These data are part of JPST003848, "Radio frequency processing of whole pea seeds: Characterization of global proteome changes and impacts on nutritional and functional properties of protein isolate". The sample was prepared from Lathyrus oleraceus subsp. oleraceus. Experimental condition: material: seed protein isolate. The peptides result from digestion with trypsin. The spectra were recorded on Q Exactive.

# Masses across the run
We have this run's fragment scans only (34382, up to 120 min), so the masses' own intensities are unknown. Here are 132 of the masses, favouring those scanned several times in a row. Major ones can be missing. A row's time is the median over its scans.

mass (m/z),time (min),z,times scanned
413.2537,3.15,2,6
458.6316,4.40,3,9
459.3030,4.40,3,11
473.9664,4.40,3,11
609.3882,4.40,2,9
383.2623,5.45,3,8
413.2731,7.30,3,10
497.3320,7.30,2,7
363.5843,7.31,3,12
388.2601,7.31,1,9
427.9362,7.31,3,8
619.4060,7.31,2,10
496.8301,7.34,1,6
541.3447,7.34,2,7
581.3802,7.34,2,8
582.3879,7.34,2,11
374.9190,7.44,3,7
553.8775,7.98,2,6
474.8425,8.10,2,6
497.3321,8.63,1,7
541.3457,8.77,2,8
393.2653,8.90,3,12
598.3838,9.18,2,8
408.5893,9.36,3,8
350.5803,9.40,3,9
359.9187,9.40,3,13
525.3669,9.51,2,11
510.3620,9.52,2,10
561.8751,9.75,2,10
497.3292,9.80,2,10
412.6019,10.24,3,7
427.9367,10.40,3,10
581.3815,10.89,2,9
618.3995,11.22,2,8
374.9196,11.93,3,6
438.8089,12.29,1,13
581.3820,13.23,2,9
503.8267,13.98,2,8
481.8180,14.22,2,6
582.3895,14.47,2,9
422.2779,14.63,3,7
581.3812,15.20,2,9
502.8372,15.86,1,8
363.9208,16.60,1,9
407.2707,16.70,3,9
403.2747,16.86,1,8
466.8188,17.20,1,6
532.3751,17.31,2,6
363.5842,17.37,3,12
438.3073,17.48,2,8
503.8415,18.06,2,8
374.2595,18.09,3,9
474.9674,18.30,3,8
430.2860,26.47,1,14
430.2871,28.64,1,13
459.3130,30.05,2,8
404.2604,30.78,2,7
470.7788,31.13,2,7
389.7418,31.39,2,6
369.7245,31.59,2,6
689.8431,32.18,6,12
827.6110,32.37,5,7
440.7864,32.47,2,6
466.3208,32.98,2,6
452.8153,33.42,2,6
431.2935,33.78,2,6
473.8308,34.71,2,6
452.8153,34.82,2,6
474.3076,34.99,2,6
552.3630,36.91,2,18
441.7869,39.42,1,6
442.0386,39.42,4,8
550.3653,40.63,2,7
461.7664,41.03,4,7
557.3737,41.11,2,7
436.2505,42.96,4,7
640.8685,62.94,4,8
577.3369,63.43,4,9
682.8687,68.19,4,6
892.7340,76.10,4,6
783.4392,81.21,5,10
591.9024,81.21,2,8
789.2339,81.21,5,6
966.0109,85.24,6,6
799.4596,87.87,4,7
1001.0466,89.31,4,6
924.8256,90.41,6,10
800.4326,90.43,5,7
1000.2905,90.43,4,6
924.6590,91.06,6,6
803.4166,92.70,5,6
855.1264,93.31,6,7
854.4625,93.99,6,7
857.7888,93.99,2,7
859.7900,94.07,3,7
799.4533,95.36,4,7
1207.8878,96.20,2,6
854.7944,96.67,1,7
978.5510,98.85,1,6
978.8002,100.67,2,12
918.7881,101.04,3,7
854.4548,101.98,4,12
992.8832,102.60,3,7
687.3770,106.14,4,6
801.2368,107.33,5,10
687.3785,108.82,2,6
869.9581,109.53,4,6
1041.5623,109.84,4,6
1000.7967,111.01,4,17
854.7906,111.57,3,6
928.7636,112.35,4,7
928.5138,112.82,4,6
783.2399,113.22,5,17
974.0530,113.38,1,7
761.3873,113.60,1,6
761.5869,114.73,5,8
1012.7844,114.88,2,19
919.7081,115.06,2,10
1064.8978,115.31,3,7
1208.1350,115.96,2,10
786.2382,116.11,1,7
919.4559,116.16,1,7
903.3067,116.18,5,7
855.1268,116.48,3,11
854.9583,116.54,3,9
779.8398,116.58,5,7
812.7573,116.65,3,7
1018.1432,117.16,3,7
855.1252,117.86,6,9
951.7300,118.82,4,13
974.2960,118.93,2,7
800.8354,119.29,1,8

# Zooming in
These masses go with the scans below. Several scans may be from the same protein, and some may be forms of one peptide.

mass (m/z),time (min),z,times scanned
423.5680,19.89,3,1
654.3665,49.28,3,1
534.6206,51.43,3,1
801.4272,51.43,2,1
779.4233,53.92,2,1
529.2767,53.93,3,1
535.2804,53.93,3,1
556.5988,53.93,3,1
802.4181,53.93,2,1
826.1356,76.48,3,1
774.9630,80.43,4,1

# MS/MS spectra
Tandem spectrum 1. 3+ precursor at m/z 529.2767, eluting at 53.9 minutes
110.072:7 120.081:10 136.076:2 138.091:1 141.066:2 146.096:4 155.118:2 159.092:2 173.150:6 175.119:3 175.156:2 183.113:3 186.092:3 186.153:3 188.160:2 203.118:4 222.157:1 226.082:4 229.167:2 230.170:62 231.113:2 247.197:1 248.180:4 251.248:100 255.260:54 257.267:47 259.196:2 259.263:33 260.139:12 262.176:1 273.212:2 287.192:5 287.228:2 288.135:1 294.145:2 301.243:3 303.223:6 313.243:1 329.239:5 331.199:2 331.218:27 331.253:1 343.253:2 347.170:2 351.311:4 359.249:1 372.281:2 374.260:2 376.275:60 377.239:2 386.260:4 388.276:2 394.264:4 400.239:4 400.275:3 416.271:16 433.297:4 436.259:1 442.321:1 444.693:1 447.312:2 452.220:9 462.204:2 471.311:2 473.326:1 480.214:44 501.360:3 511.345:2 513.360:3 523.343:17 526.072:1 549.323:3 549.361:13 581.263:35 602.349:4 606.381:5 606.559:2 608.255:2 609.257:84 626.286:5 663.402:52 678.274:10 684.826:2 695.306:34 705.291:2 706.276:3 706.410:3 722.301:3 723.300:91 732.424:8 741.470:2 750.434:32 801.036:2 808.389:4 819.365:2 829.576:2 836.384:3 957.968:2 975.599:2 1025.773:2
Match: [+229.1629]-TC[+45.9877]ENLSGT[-18.0106]FK[+229.1629] (prob. 40%)
Peak labels: 723.300 [b4]; 609.257 [b3]; 230.170 [cleaved tag]; 376.275 [y1]; 663.402 [y4]; 480.214 [b2]; 581.263 [a3]; 695.306 [a4]; 750.434 [y5]; 331.218 [b1]; 523.343 [y2]; 120.081 [imm(F)]; 452.220 [a2]; 732.424 [y5-H2O]; 303.223 [a1]; 606.381 [y3]; 808.389 [a5]; 203.118 [int. T[-18.0106]F-CO]; 706.276 [b4-NH3]; 836.384 [b5]; 705.291 [b4-H2O]; 231.113 [int. T[-18.0106]F]; 462.204 [b2-H2O]; 141.066 [int. GT[-18.0106]]; 359.249 [y1-NH3]; 288.135 [int. GT[-18.0106]F]; 262.176 [y2^2]

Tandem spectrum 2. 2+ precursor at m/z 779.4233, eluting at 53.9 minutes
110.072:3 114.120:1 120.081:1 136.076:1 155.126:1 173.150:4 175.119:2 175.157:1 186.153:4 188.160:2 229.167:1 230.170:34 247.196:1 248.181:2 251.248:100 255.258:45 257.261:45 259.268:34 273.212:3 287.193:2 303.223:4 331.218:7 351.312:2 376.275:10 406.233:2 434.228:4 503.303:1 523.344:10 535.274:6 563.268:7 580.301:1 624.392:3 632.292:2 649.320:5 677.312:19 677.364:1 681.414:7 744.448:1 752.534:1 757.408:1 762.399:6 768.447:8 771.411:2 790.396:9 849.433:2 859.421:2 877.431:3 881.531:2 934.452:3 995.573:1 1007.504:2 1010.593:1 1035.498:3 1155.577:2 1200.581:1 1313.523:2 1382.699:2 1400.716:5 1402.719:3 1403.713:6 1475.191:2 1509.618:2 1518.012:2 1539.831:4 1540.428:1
Match: [+229.1629]-TCENLSGTFK[+229.1629] (prob. 90%)
Peak labels: 230.170 [cleaved tag]; 677.312 [b4]; 523.344 [y2]; 376.275 [y1]; 790.396 [b5]; 768.447 [y5]; 563.268 [b3]; 681.414 [y4]; 331.218 [b1]; 762.399 [a5]; 535.274 [a3]; 649.320 [a4]; 303.223 [a1]; 434.228 [b2]; 877.431 [b6]; 934.452 [b7]; 624.392 [y3]; 1035.498 [b8]; 859.421 [b6-H2O]; 406.233 [a2]; 881.531 [y6]; 1007.504 [a8]; 849.433 [a6]; 995.573 [y7]; 120.081 [imm(F)]

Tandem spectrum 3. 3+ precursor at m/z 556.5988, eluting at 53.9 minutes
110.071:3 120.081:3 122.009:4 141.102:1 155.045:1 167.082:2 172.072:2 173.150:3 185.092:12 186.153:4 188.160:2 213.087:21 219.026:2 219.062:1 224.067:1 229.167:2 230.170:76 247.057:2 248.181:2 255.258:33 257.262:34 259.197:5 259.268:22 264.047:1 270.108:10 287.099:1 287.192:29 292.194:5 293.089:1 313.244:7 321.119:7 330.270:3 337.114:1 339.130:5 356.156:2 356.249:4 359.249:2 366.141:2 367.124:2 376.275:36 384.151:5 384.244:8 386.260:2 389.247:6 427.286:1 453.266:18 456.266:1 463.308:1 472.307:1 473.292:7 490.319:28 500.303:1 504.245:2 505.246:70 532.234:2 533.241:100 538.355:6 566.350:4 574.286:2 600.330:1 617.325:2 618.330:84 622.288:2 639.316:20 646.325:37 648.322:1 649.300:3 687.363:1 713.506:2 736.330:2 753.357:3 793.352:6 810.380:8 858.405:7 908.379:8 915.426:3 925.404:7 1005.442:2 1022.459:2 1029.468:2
Match: [+229.1629]-GPC[+45.9877]IPDGNC[+45.9877]NK[+229.1629] (prob. 90%)
Peak labels: 533.241 [b3]; 618.330 [a4]; 230.170 [cleaved tag]; 505.246 [a3]; 646.325 [b4]; 376.275 [y1]; 287.192 [b1]; 490.319 [y2]; 213.087 [int. PD]; 639.316 [y3]; 185.092 [int. PD-CO]; 270.108 [int. PDG]; 908.379 [y6-NH3]; 810.380 [y5]; 384.244 [b2]; 925.404 [y6]; 473.292 [y2-NH3]; 858.405 [b6]; 793.352 [y5-NH3]; 384.151 [int. PDGN]; 259.197 [a1]; 356.249 [a2]; 753.357 [y4]; 915.426 [b7]; 172.072 [int. GN]; 622.288 [y3-NH3]; 1029.468 [b8]; 247.057 [int. PC[+45.9877]]; 1005.442 [y7-NH3]; 1022.459 [y7]; 736.330 [y4-NH3]; 359.249 [y1-NH3]; 287.099 [int. DGN]; 264.047 [int. NC[+45.9877]]; 219.062 [int. PC[+45.9877]-CO]; 472.307 [y2-H2O]

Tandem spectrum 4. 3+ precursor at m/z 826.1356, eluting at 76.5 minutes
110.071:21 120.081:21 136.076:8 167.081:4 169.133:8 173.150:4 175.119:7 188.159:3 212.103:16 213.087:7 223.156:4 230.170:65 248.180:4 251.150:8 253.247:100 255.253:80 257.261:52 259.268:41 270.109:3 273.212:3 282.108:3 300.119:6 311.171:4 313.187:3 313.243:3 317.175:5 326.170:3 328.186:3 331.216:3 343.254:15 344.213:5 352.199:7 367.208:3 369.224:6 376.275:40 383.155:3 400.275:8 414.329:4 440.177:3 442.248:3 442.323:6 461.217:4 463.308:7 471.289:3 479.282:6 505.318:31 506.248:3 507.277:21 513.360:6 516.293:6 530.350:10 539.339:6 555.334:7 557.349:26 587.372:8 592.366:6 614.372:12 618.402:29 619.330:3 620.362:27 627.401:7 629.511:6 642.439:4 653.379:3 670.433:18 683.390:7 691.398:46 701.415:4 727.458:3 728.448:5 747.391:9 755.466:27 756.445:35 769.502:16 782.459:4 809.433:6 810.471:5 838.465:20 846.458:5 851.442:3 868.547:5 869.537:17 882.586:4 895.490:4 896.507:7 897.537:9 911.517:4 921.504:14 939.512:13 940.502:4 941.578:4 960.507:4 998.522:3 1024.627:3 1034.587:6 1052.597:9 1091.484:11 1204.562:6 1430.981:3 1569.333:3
Match: (tmt)-GGYLAFTLPDSTGVLHLEK(tmt) (prob. 99%)
Peak labels: 230.170 [cleaved tag]; 691.398 [b5]; 376.275 [y1]; 505.318 [y2]; 618.402 [y3]; 755.466 [y4]; 620.362 [b4]; 120.081 [imm(F)]; 110.071 [imm(H)]; 507.277 [b3]; 838.465 [b6]; 921.504 [b7-H2O]; 939.512 [b7]; 1052.597 [b8]; 136.076 [imm(Y)]; 479.282 [a3]; 1034.587 [b8-H2O]; 300.119 [int. PDS]; 592.366 [a4]; 868.547 [y5]; 344.213 [b2]; 810.471 [a6]; 911.517 [a7]; 1024.627 [y7]; 282.108 [int. PDS-H2O]; 326.170 [int. LPD]

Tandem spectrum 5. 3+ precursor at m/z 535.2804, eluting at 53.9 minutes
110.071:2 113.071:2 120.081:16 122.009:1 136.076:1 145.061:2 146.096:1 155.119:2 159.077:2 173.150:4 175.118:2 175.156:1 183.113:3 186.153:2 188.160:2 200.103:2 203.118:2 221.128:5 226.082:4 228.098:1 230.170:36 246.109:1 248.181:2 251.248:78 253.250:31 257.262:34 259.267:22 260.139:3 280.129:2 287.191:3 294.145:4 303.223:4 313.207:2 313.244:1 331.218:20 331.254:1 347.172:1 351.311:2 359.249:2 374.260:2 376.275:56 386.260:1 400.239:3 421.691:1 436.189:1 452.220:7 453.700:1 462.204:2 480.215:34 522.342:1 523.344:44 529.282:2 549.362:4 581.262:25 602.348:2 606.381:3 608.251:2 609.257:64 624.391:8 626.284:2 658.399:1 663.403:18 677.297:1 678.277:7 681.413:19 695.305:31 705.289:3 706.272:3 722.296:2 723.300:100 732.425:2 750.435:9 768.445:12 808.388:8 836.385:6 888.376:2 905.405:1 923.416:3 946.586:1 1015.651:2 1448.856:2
Relative to scan 2, this peptide measures about 45.99 Da heavier. The peaks in common include scan 2's b1, y1, y2, y3, y4 and y5. Moved by the same mass: scan 2's b2 to 480.215, b3 to 609.257, b4 to 723.300, b5 to 836.385, b6 to 923.416.
Match: [+229.1629]-TC[+45.9877]ENLSGTFK[+229.1629] (prob. 90%)
Peak labels: 723.300 [b4]; 609.257 [b3]; 376.275 [y1]; 523.344 [y2]; 230.170 [cleaved tag]; 480.215 [b2]; 695.305 [a4]; 581.262 [a3]; 331.218 [b1]; 681.413 [y4]; 663.403 [y4-H2O]; 120.081 [imm(F)]; 768.445 [y5]; 750.435 [y5-H2O]; 808.388 [a5]; 624.391 [y3]; 452.220 [a2]; 836.385 [b5]; 303.223 [a1]; 706.272 [b4-NH3]; 705.289 [b4-H2O]; 606.381 [y3-H2O]; 923.416 [b6]; 159.077 [int. GT]; 462.204 [b2-H2O]; 145.061 [int. SG]; 359.249 [y1-NH3]; 228.098 [int. SGT-H2O]; 246.109 [int. SGT]; 905.405 [b6-H2O]

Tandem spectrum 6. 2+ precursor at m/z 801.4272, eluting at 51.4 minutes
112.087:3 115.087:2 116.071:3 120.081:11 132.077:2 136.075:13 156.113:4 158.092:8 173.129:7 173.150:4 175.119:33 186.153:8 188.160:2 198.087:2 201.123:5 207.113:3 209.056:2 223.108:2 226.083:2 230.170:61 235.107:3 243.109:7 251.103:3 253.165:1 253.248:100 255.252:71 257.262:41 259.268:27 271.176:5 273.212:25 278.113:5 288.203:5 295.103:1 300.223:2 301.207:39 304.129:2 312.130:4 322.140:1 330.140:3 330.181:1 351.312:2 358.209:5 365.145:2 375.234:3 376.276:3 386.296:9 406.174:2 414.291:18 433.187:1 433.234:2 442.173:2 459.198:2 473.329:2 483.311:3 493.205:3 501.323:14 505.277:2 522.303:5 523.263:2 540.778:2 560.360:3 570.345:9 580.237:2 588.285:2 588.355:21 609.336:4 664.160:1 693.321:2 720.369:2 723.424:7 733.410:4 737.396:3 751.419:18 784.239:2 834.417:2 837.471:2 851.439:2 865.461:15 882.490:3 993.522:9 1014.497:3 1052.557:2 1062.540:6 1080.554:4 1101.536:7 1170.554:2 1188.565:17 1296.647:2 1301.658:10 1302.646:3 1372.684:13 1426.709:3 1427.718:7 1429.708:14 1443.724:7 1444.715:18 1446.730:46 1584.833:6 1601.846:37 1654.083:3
Match: (tmt)-ALSSYNQSFSLR (prob. 99%)
Peak labels: 230.170 [cleaved tag]; 301.207 [b1]; 1601.846 [prec]; 175.119 [y1]; 273.212 [a1]; 588.355 [b4]; 751.419 [b5]; 414.291 [b2]; 1188.565 [y10]; 865.461 [b6]; 501.323 [b3]; 136.075 [imm(Y)]; 120.081 [imm(F)]; 1301.658 [y11]; 386.296 [a2]; 570.345 [b4-H2O]; 993.522 [b7]; 158.092 [y1-NH3]; 1101.536 [y9]; 723.424 [a5]; 1062.540 [b8-H2O]; 358.209 [y3-NH3]; 271.176 [y2-NH3]; 288.203 [y2]; 522.303 [y4]; 609.336 [y5]; 1080.554 [b8]; 312.130 [int. NQS-H2O]; 733.410 [b5-H2O]; 737.396 [y6]; 375.234 [y3]; 560.360 [a4]; 1014.497 [y8]; 112.087 [imm(R-NH3)]; 330.140 [int. NQS]; 493.205 [int. SYNQ]; 483.311 [b3-H2O]; 505.277 [y4-NH3]; 473.329 [a3]; 365.145 [int. SYN]; 851.439 [y7]; 834.417 [y7-NH3]; 1052.557 [a8]; 1170.554 [y10-H2O]; 1296.647 [b10-H2O]; 837.471 [a6]; 304.129 [int. SFS-H2O]; 720.369 [y6-NH3]; 406.174 [int. YNQ]; 322.140 [int. SFS]

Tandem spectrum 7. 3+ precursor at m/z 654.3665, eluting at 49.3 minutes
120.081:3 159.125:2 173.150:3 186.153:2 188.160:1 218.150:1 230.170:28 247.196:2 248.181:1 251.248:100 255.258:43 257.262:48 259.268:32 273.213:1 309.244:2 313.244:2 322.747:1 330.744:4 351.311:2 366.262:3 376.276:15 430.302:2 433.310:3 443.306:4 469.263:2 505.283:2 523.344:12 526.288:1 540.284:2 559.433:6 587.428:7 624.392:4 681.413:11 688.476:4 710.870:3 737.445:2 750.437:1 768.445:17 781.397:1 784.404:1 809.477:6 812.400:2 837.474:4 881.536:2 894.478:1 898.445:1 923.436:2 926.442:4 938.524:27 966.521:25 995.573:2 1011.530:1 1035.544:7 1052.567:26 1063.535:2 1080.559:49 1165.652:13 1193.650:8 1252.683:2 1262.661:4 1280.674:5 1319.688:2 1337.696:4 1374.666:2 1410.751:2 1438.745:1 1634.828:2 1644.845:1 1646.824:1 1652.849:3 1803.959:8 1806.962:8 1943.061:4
Compared with scan 5, this peptide measures about 357.26 Da heavier. Shared peaks include scan 5's y1, y2, y3, y4 and y5. Shifted by that mass: scan 5's b1 to 688.476 (b2 here), b2 to 837.474 (b3 here), b3 to 966.521 (b4 here), b4 to 1080.559 (b5 here), b5 to 1193.650 (b6 here).
Match: [+229.1629]-K[+229.1629]TC[+45.9877]ENLSGTFK[+229.1629] (prob. 90%)
Peak labels: 1080.559 [b5]; 230.170 [cleaved tag]; 938.524 [a4]; 1052.567 [a5]; 966.521 [b4]; 768.445 [y5]; 376.276 [y1]; 1165.652 [a6]; 523.344 [y2]; 681.413 [y4]; 1193.650 [b6]; 587.428 [b1]; 809.477 [a3]; 559.433 [a1]; 1280.674 [b7]; 688.476 [b2]; 1262.661 [b7-H2O]; 837.474 [b3]; 1337.696 [b8]; 624.392 [y3]; 120.081 [imm(F)]; 710.870 [b9-H2O^2]; 1252.683 [a7]; 1410.751 [a9]; 1319.688 [b8-H2O]; 881.536 [y6]; 1374.666 [y10]; 1063.535 [b5-NH3]; 995.573 [y7]; 750.437 [y5-H2O]; 784.404 [b10-H2O^2]; 1438.745 [b9]

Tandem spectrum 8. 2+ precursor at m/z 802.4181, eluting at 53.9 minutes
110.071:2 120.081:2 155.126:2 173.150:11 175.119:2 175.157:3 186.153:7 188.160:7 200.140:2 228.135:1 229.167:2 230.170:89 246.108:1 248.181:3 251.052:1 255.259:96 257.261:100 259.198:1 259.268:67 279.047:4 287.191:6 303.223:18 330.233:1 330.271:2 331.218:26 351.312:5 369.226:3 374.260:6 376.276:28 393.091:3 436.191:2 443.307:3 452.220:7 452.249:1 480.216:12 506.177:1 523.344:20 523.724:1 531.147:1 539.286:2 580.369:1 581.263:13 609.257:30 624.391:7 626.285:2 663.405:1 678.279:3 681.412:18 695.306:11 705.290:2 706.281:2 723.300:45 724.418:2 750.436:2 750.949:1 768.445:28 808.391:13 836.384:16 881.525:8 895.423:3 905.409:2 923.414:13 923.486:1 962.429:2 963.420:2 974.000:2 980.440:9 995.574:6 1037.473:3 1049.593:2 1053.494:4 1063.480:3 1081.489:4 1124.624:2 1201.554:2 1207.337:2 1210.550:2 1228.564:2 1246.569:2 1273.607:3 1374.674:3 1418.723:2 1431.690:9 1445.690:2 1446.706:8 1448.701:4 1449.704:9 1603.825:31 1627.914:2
The same neutral mass as scan 5, at another charge and at about the same time. The peaks in common include that scan's b4, b5, b6, y1, y2, y3, y4 and y5.
Match: [+229.1629]-TC[+45.9877]ENLSGTFK[+229.1629] (prob. 90%)
Peak labels: 230.170 [cleaved tag]; 723.300 [b4]; 1603.825 [prec]; 609.257 [b3]; 768.445 [y5]; 376.276 [y1]; 331.218 [b1]; 523.344 [y2]; 681.412 [y4]; 303.223 [a1]; 836.384 [b5]; 808.391 [a5]; 923.414 [b6]; 581.263 [a3]; 480.216 [b2]; 695.306 [a4]; 980.440 [b7]; 881.525 [y6]; 624.391 [y3]; 452.220 [a2]; 995.574 [y7]; 1053.494 [a8]; 1081.489 [b8]; 895.423 [a6]; 1063.480 [b8-H2O]; 393.091 [int. C[+45.9877]EN]; 1273.607 [y9]; 750.436 [y5-H2O]; 1210.550 [b9-H2O]; 705.290 [b4-H2O]; 962.429 [b7-H2O]; 120.081 [imm(F)]; 905.409 [b6-H2O]; 963.420 [b7-NH3]; 1228.564 [b9]; 1124.624 [y8]; 663.405 [y4-H2O]; 246.108 [int. SGT]; 506.177 [int. C[+45.9877]ENL]

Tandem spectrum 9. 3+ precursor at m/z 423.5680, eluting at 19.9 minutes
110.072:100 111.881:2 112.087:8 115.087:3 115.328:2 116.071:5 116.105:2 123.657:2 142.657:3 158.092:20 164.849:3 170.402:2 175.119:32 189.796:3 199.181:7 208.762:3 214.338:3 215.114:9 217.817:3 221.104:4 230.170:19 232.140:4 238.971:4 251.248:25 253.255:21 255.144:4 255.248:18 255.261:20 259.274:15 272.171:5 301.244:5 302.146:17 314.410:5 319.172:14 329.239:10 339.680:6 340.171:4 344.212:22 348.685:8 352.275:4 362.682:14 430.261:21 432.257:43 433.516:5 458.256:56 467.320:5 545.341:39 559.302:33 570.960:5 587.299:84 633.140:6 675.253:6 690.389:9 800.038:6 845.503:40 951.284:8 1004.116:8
Match: (tmt)-NNEHLLSGR (prob. 99%)
Peak labels: 110.072 [imm(H)]; 587.299 [b3]; 458.256 [b2]; 432.257 [y4]; 545.341 [y5]; 559.302 [a3]; 175.119 [y1]; 344.212 [b1]; 430.261 [a2]; 158.092 [y1-NH3]; 230.170 [cleaved tag]; 302.146 [y3-NH3]; 319.172 [y3]; 362.682 [b4^2]; 215.114 [y2-NH3]; 112.087 [imm(R-NH3)]; 232.140 [y2]

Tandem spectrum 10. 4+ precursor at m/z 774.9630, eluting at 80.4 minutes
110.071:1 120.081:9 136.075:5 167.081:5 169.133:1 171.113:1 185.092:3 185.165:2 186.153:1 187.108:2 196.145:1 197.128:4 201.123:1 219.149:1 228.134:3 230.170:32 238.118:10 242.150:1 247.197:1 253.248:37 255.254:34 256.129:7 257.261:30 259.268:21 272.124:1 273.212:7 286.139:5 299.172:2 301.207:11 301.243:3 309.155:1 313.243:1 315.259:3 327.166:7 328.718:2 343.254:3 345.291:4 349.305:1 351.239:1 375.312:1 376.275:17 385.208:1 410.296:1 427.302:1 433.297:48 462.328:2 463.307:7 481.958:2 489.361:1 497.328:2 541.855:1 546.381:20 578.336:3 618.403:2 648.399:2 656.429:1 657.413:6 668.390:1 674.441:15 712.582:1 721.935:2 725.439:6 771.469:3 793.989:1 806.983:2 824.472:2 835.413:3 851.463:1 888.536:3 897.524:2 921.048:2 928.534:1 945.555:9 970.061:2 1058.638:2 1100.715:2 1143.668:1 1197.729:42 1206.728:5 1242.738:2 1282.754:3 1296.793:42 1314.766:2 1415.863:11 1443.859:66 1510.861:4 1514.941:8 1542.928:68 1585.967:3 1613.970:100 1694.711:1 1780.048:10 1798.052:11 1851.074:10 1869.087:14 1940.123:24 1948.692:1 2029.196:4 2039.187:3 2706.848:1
Match: (tmt)-APVLDK(tmt)DVFVAPSAAVIGDVQIGK(tmt) (prob. 99%)
Peak labels: 1613.970 [b11]; 1542.928 [b10]; 1443.859 [b9]; 433.297 [y2]; 1197.729 [b7]; 1296.793 [b8]; 230.170 [cleaved tag]; 1940.123 [b15]; 546.381 [y3]; 376.275 [y1]; 674.441 [y4]; 1869.087 [b14]; 1415.863 [a9]; 301.207 [b1]; 1798.052 [b13]; 1851.074 [b14-H2O]; 1780.048 [b13-H2O]; 238.118 [int. APS-H2O]; 945.555 [y7]; 120.081 [imm(F)]; 1514.941 [a10]; 327.166 [int. APSA]; 273.212 [a1]; 256.129 [int. APS]; 657.413 [y4-NH3]; 725.439 [b5]; 286.139 [int. IGD]; 167.081 [int. PS-H2O]; 197.128 [int. PV]; 2039.187 [b16]; 1282.754 [y11-NH3]; 888.536 [y6]; 1585.967 [a11]; 228.134 [int. VQ]; 185.092 [int. PS]; 897.524 [int. PVLDK(tmt)D]; 497.328 [b3]; 299.172 [int. QIG]; 1058.638 [y8]; 169.133 [int. PV-CO]; 171.113 [int. VA]; 656.429 [y4-H2O]; 272.124 [int. GDV]; 242.150 [int. QI]; 385.208 [int. VIGD]; 541.855 [b6^2]; 928.534 [y7-NH3]

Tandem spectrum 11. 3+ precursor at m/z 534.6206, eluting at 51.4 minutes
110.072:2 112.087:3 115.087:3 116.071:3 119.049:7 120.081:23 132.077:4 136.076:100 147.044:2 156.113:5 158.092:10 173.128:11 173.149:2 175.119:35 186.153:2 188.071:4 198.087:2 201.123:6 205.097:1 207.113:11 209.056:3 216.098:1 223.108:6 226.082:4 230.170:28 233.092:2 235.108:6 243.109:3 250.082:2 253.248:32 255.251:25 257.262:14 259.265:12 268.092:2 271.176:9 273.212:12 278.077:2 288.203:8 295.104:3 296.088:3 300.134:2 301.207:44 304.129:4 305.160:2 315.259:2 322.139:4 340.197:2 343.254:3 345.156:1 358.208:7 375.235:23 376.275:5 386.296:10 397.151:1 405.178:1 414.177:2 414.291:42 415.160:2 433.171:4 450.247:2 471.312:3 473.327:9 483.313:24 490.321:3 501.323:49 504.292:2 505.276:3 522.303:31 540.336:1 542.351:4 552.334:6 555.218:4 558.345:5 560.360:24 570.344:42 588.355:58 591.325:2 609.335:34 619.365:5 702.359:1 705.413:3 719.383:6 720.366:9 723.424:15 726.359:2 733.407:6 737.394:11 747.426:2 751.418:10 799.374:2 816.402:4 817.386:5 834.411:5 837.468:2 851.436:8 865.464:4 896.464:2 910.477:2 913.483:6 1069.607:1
Same neutral mass as scan 6, in a different charge state and at about the same time. Recurring here: scan 6's b6, y1, y2, y3, y4, y5, y6 and y7.
Match: (tmt)-ALSSYNQSFSLR (prob. 99%)
Peak labels: 136.076 [imm(Y)]; 588.355 [b4]; 501.323 [b3]; 301.207 [b1]; 414.291 [b2]; 570.344 [b4-H2O]; 175.119 [y1]; 609.335 [y5]; 522.303 [y4]; 230.170 [cleaved tag]; 560.360 [a4]; 483.313 [b3-H2O]; 120.081 [imm(F)]; 375.235 [y3]; 723.424 [a5]; 273.212 [a1]; 737.394 [y6]; 173.128 [int. LS-CO]; 207.113 [int. SF-CO]; 751.418 [b5]; 158.092 [y1-NH3]; 386.296 [a2]; 720.366 [y6-NH3]; 271.176 [y2-NH3]; 473.327 [a3]; 288.203 [y2]; 851.436 [y7]; 358.208 [y3-NH3]; 235.108 [int. SF]; 733.407 [b5-H2O]; 201.123 [int. LS]; 719.383 [y6-H2O]; 834.411 [y7-NH3]; 304.129 [int. SFS-H2O]; 322.139 [int. SFS]; 865.464 [b6]; 505.276 [y4-NH3]; 243.109 [int. NQ]; 112.087 [imm(R-NH3)]; 198.087 [int. QS-H2O]; 504.292 [y4-H2O]; 591.325 [y5-H2O]; 837.468 [a6]; 216.098 [int. QS]

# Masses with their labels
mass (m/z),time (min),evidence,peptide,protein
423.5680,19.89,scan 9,(tmt)-NNEHLLSGR,Defensin-2 (P81930)
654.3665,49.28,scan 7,[+229.1629]-K[+229.1629]TC[+45.9877]ENLSGTFK[+229.1629],Defensin-2 (P81930)
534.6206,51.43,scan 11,(tmt)-ALSSYNQSFSLR,EF-hand domain-containing protein (A0A9D4W9P4)
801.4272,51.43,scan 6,(tmt)-ALSSYNQSFSLR,EF-hand domain-containing protein (A0A9D4W9P4)
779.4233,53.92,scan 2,[+229.1629]-TCENLSGTFK[+229.1629],Defensin-2 (P81930)
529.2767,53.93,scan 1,[+229.1629]-TC[+45.9877]ENLSGT[-18.0106]FK[+229.1629] (only a guess),"Defensin-2 (P81930), if the peptide is right"
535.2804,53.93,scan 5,[+229.1629]-TC[+45.9877]ENLSGTFK[+229.1629],Defensin-2 (P81930)
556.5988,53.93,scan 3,[+229.1629]-GPC[+45.9877]IPDGNC[+45.9877]NK[+229.1629],Defensin-2 (P81930)
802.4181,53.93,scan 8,[+229.1629]-TC[+45.9877]ENLSGTFK[+229.1629],Defensin-2 (P81930)
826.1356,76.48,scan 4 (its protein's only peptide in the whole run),(tmt)-GGYLAFTLPDSTGVLHLEK(tmt),Pullulanase 1 (A0A9D4WD95) (rests on one peptide)
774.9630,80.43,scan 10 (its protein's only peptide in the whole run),(tmt)-APVLDK(tmt)DVFVAPSAAVIGDVQIGK(tmt),a variant or close relative of Gamma carbonic anhydrase 1 (A0A9D4W0N5) (rests on one peptide)

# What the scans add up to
- Scans 2, 3, 5, 7, 8 and 9: 4 peptides of Defensin-2 (P81930). These scans cover residues 1-22 and 26-34 of its 47 residues. Scan 1 may belong here too.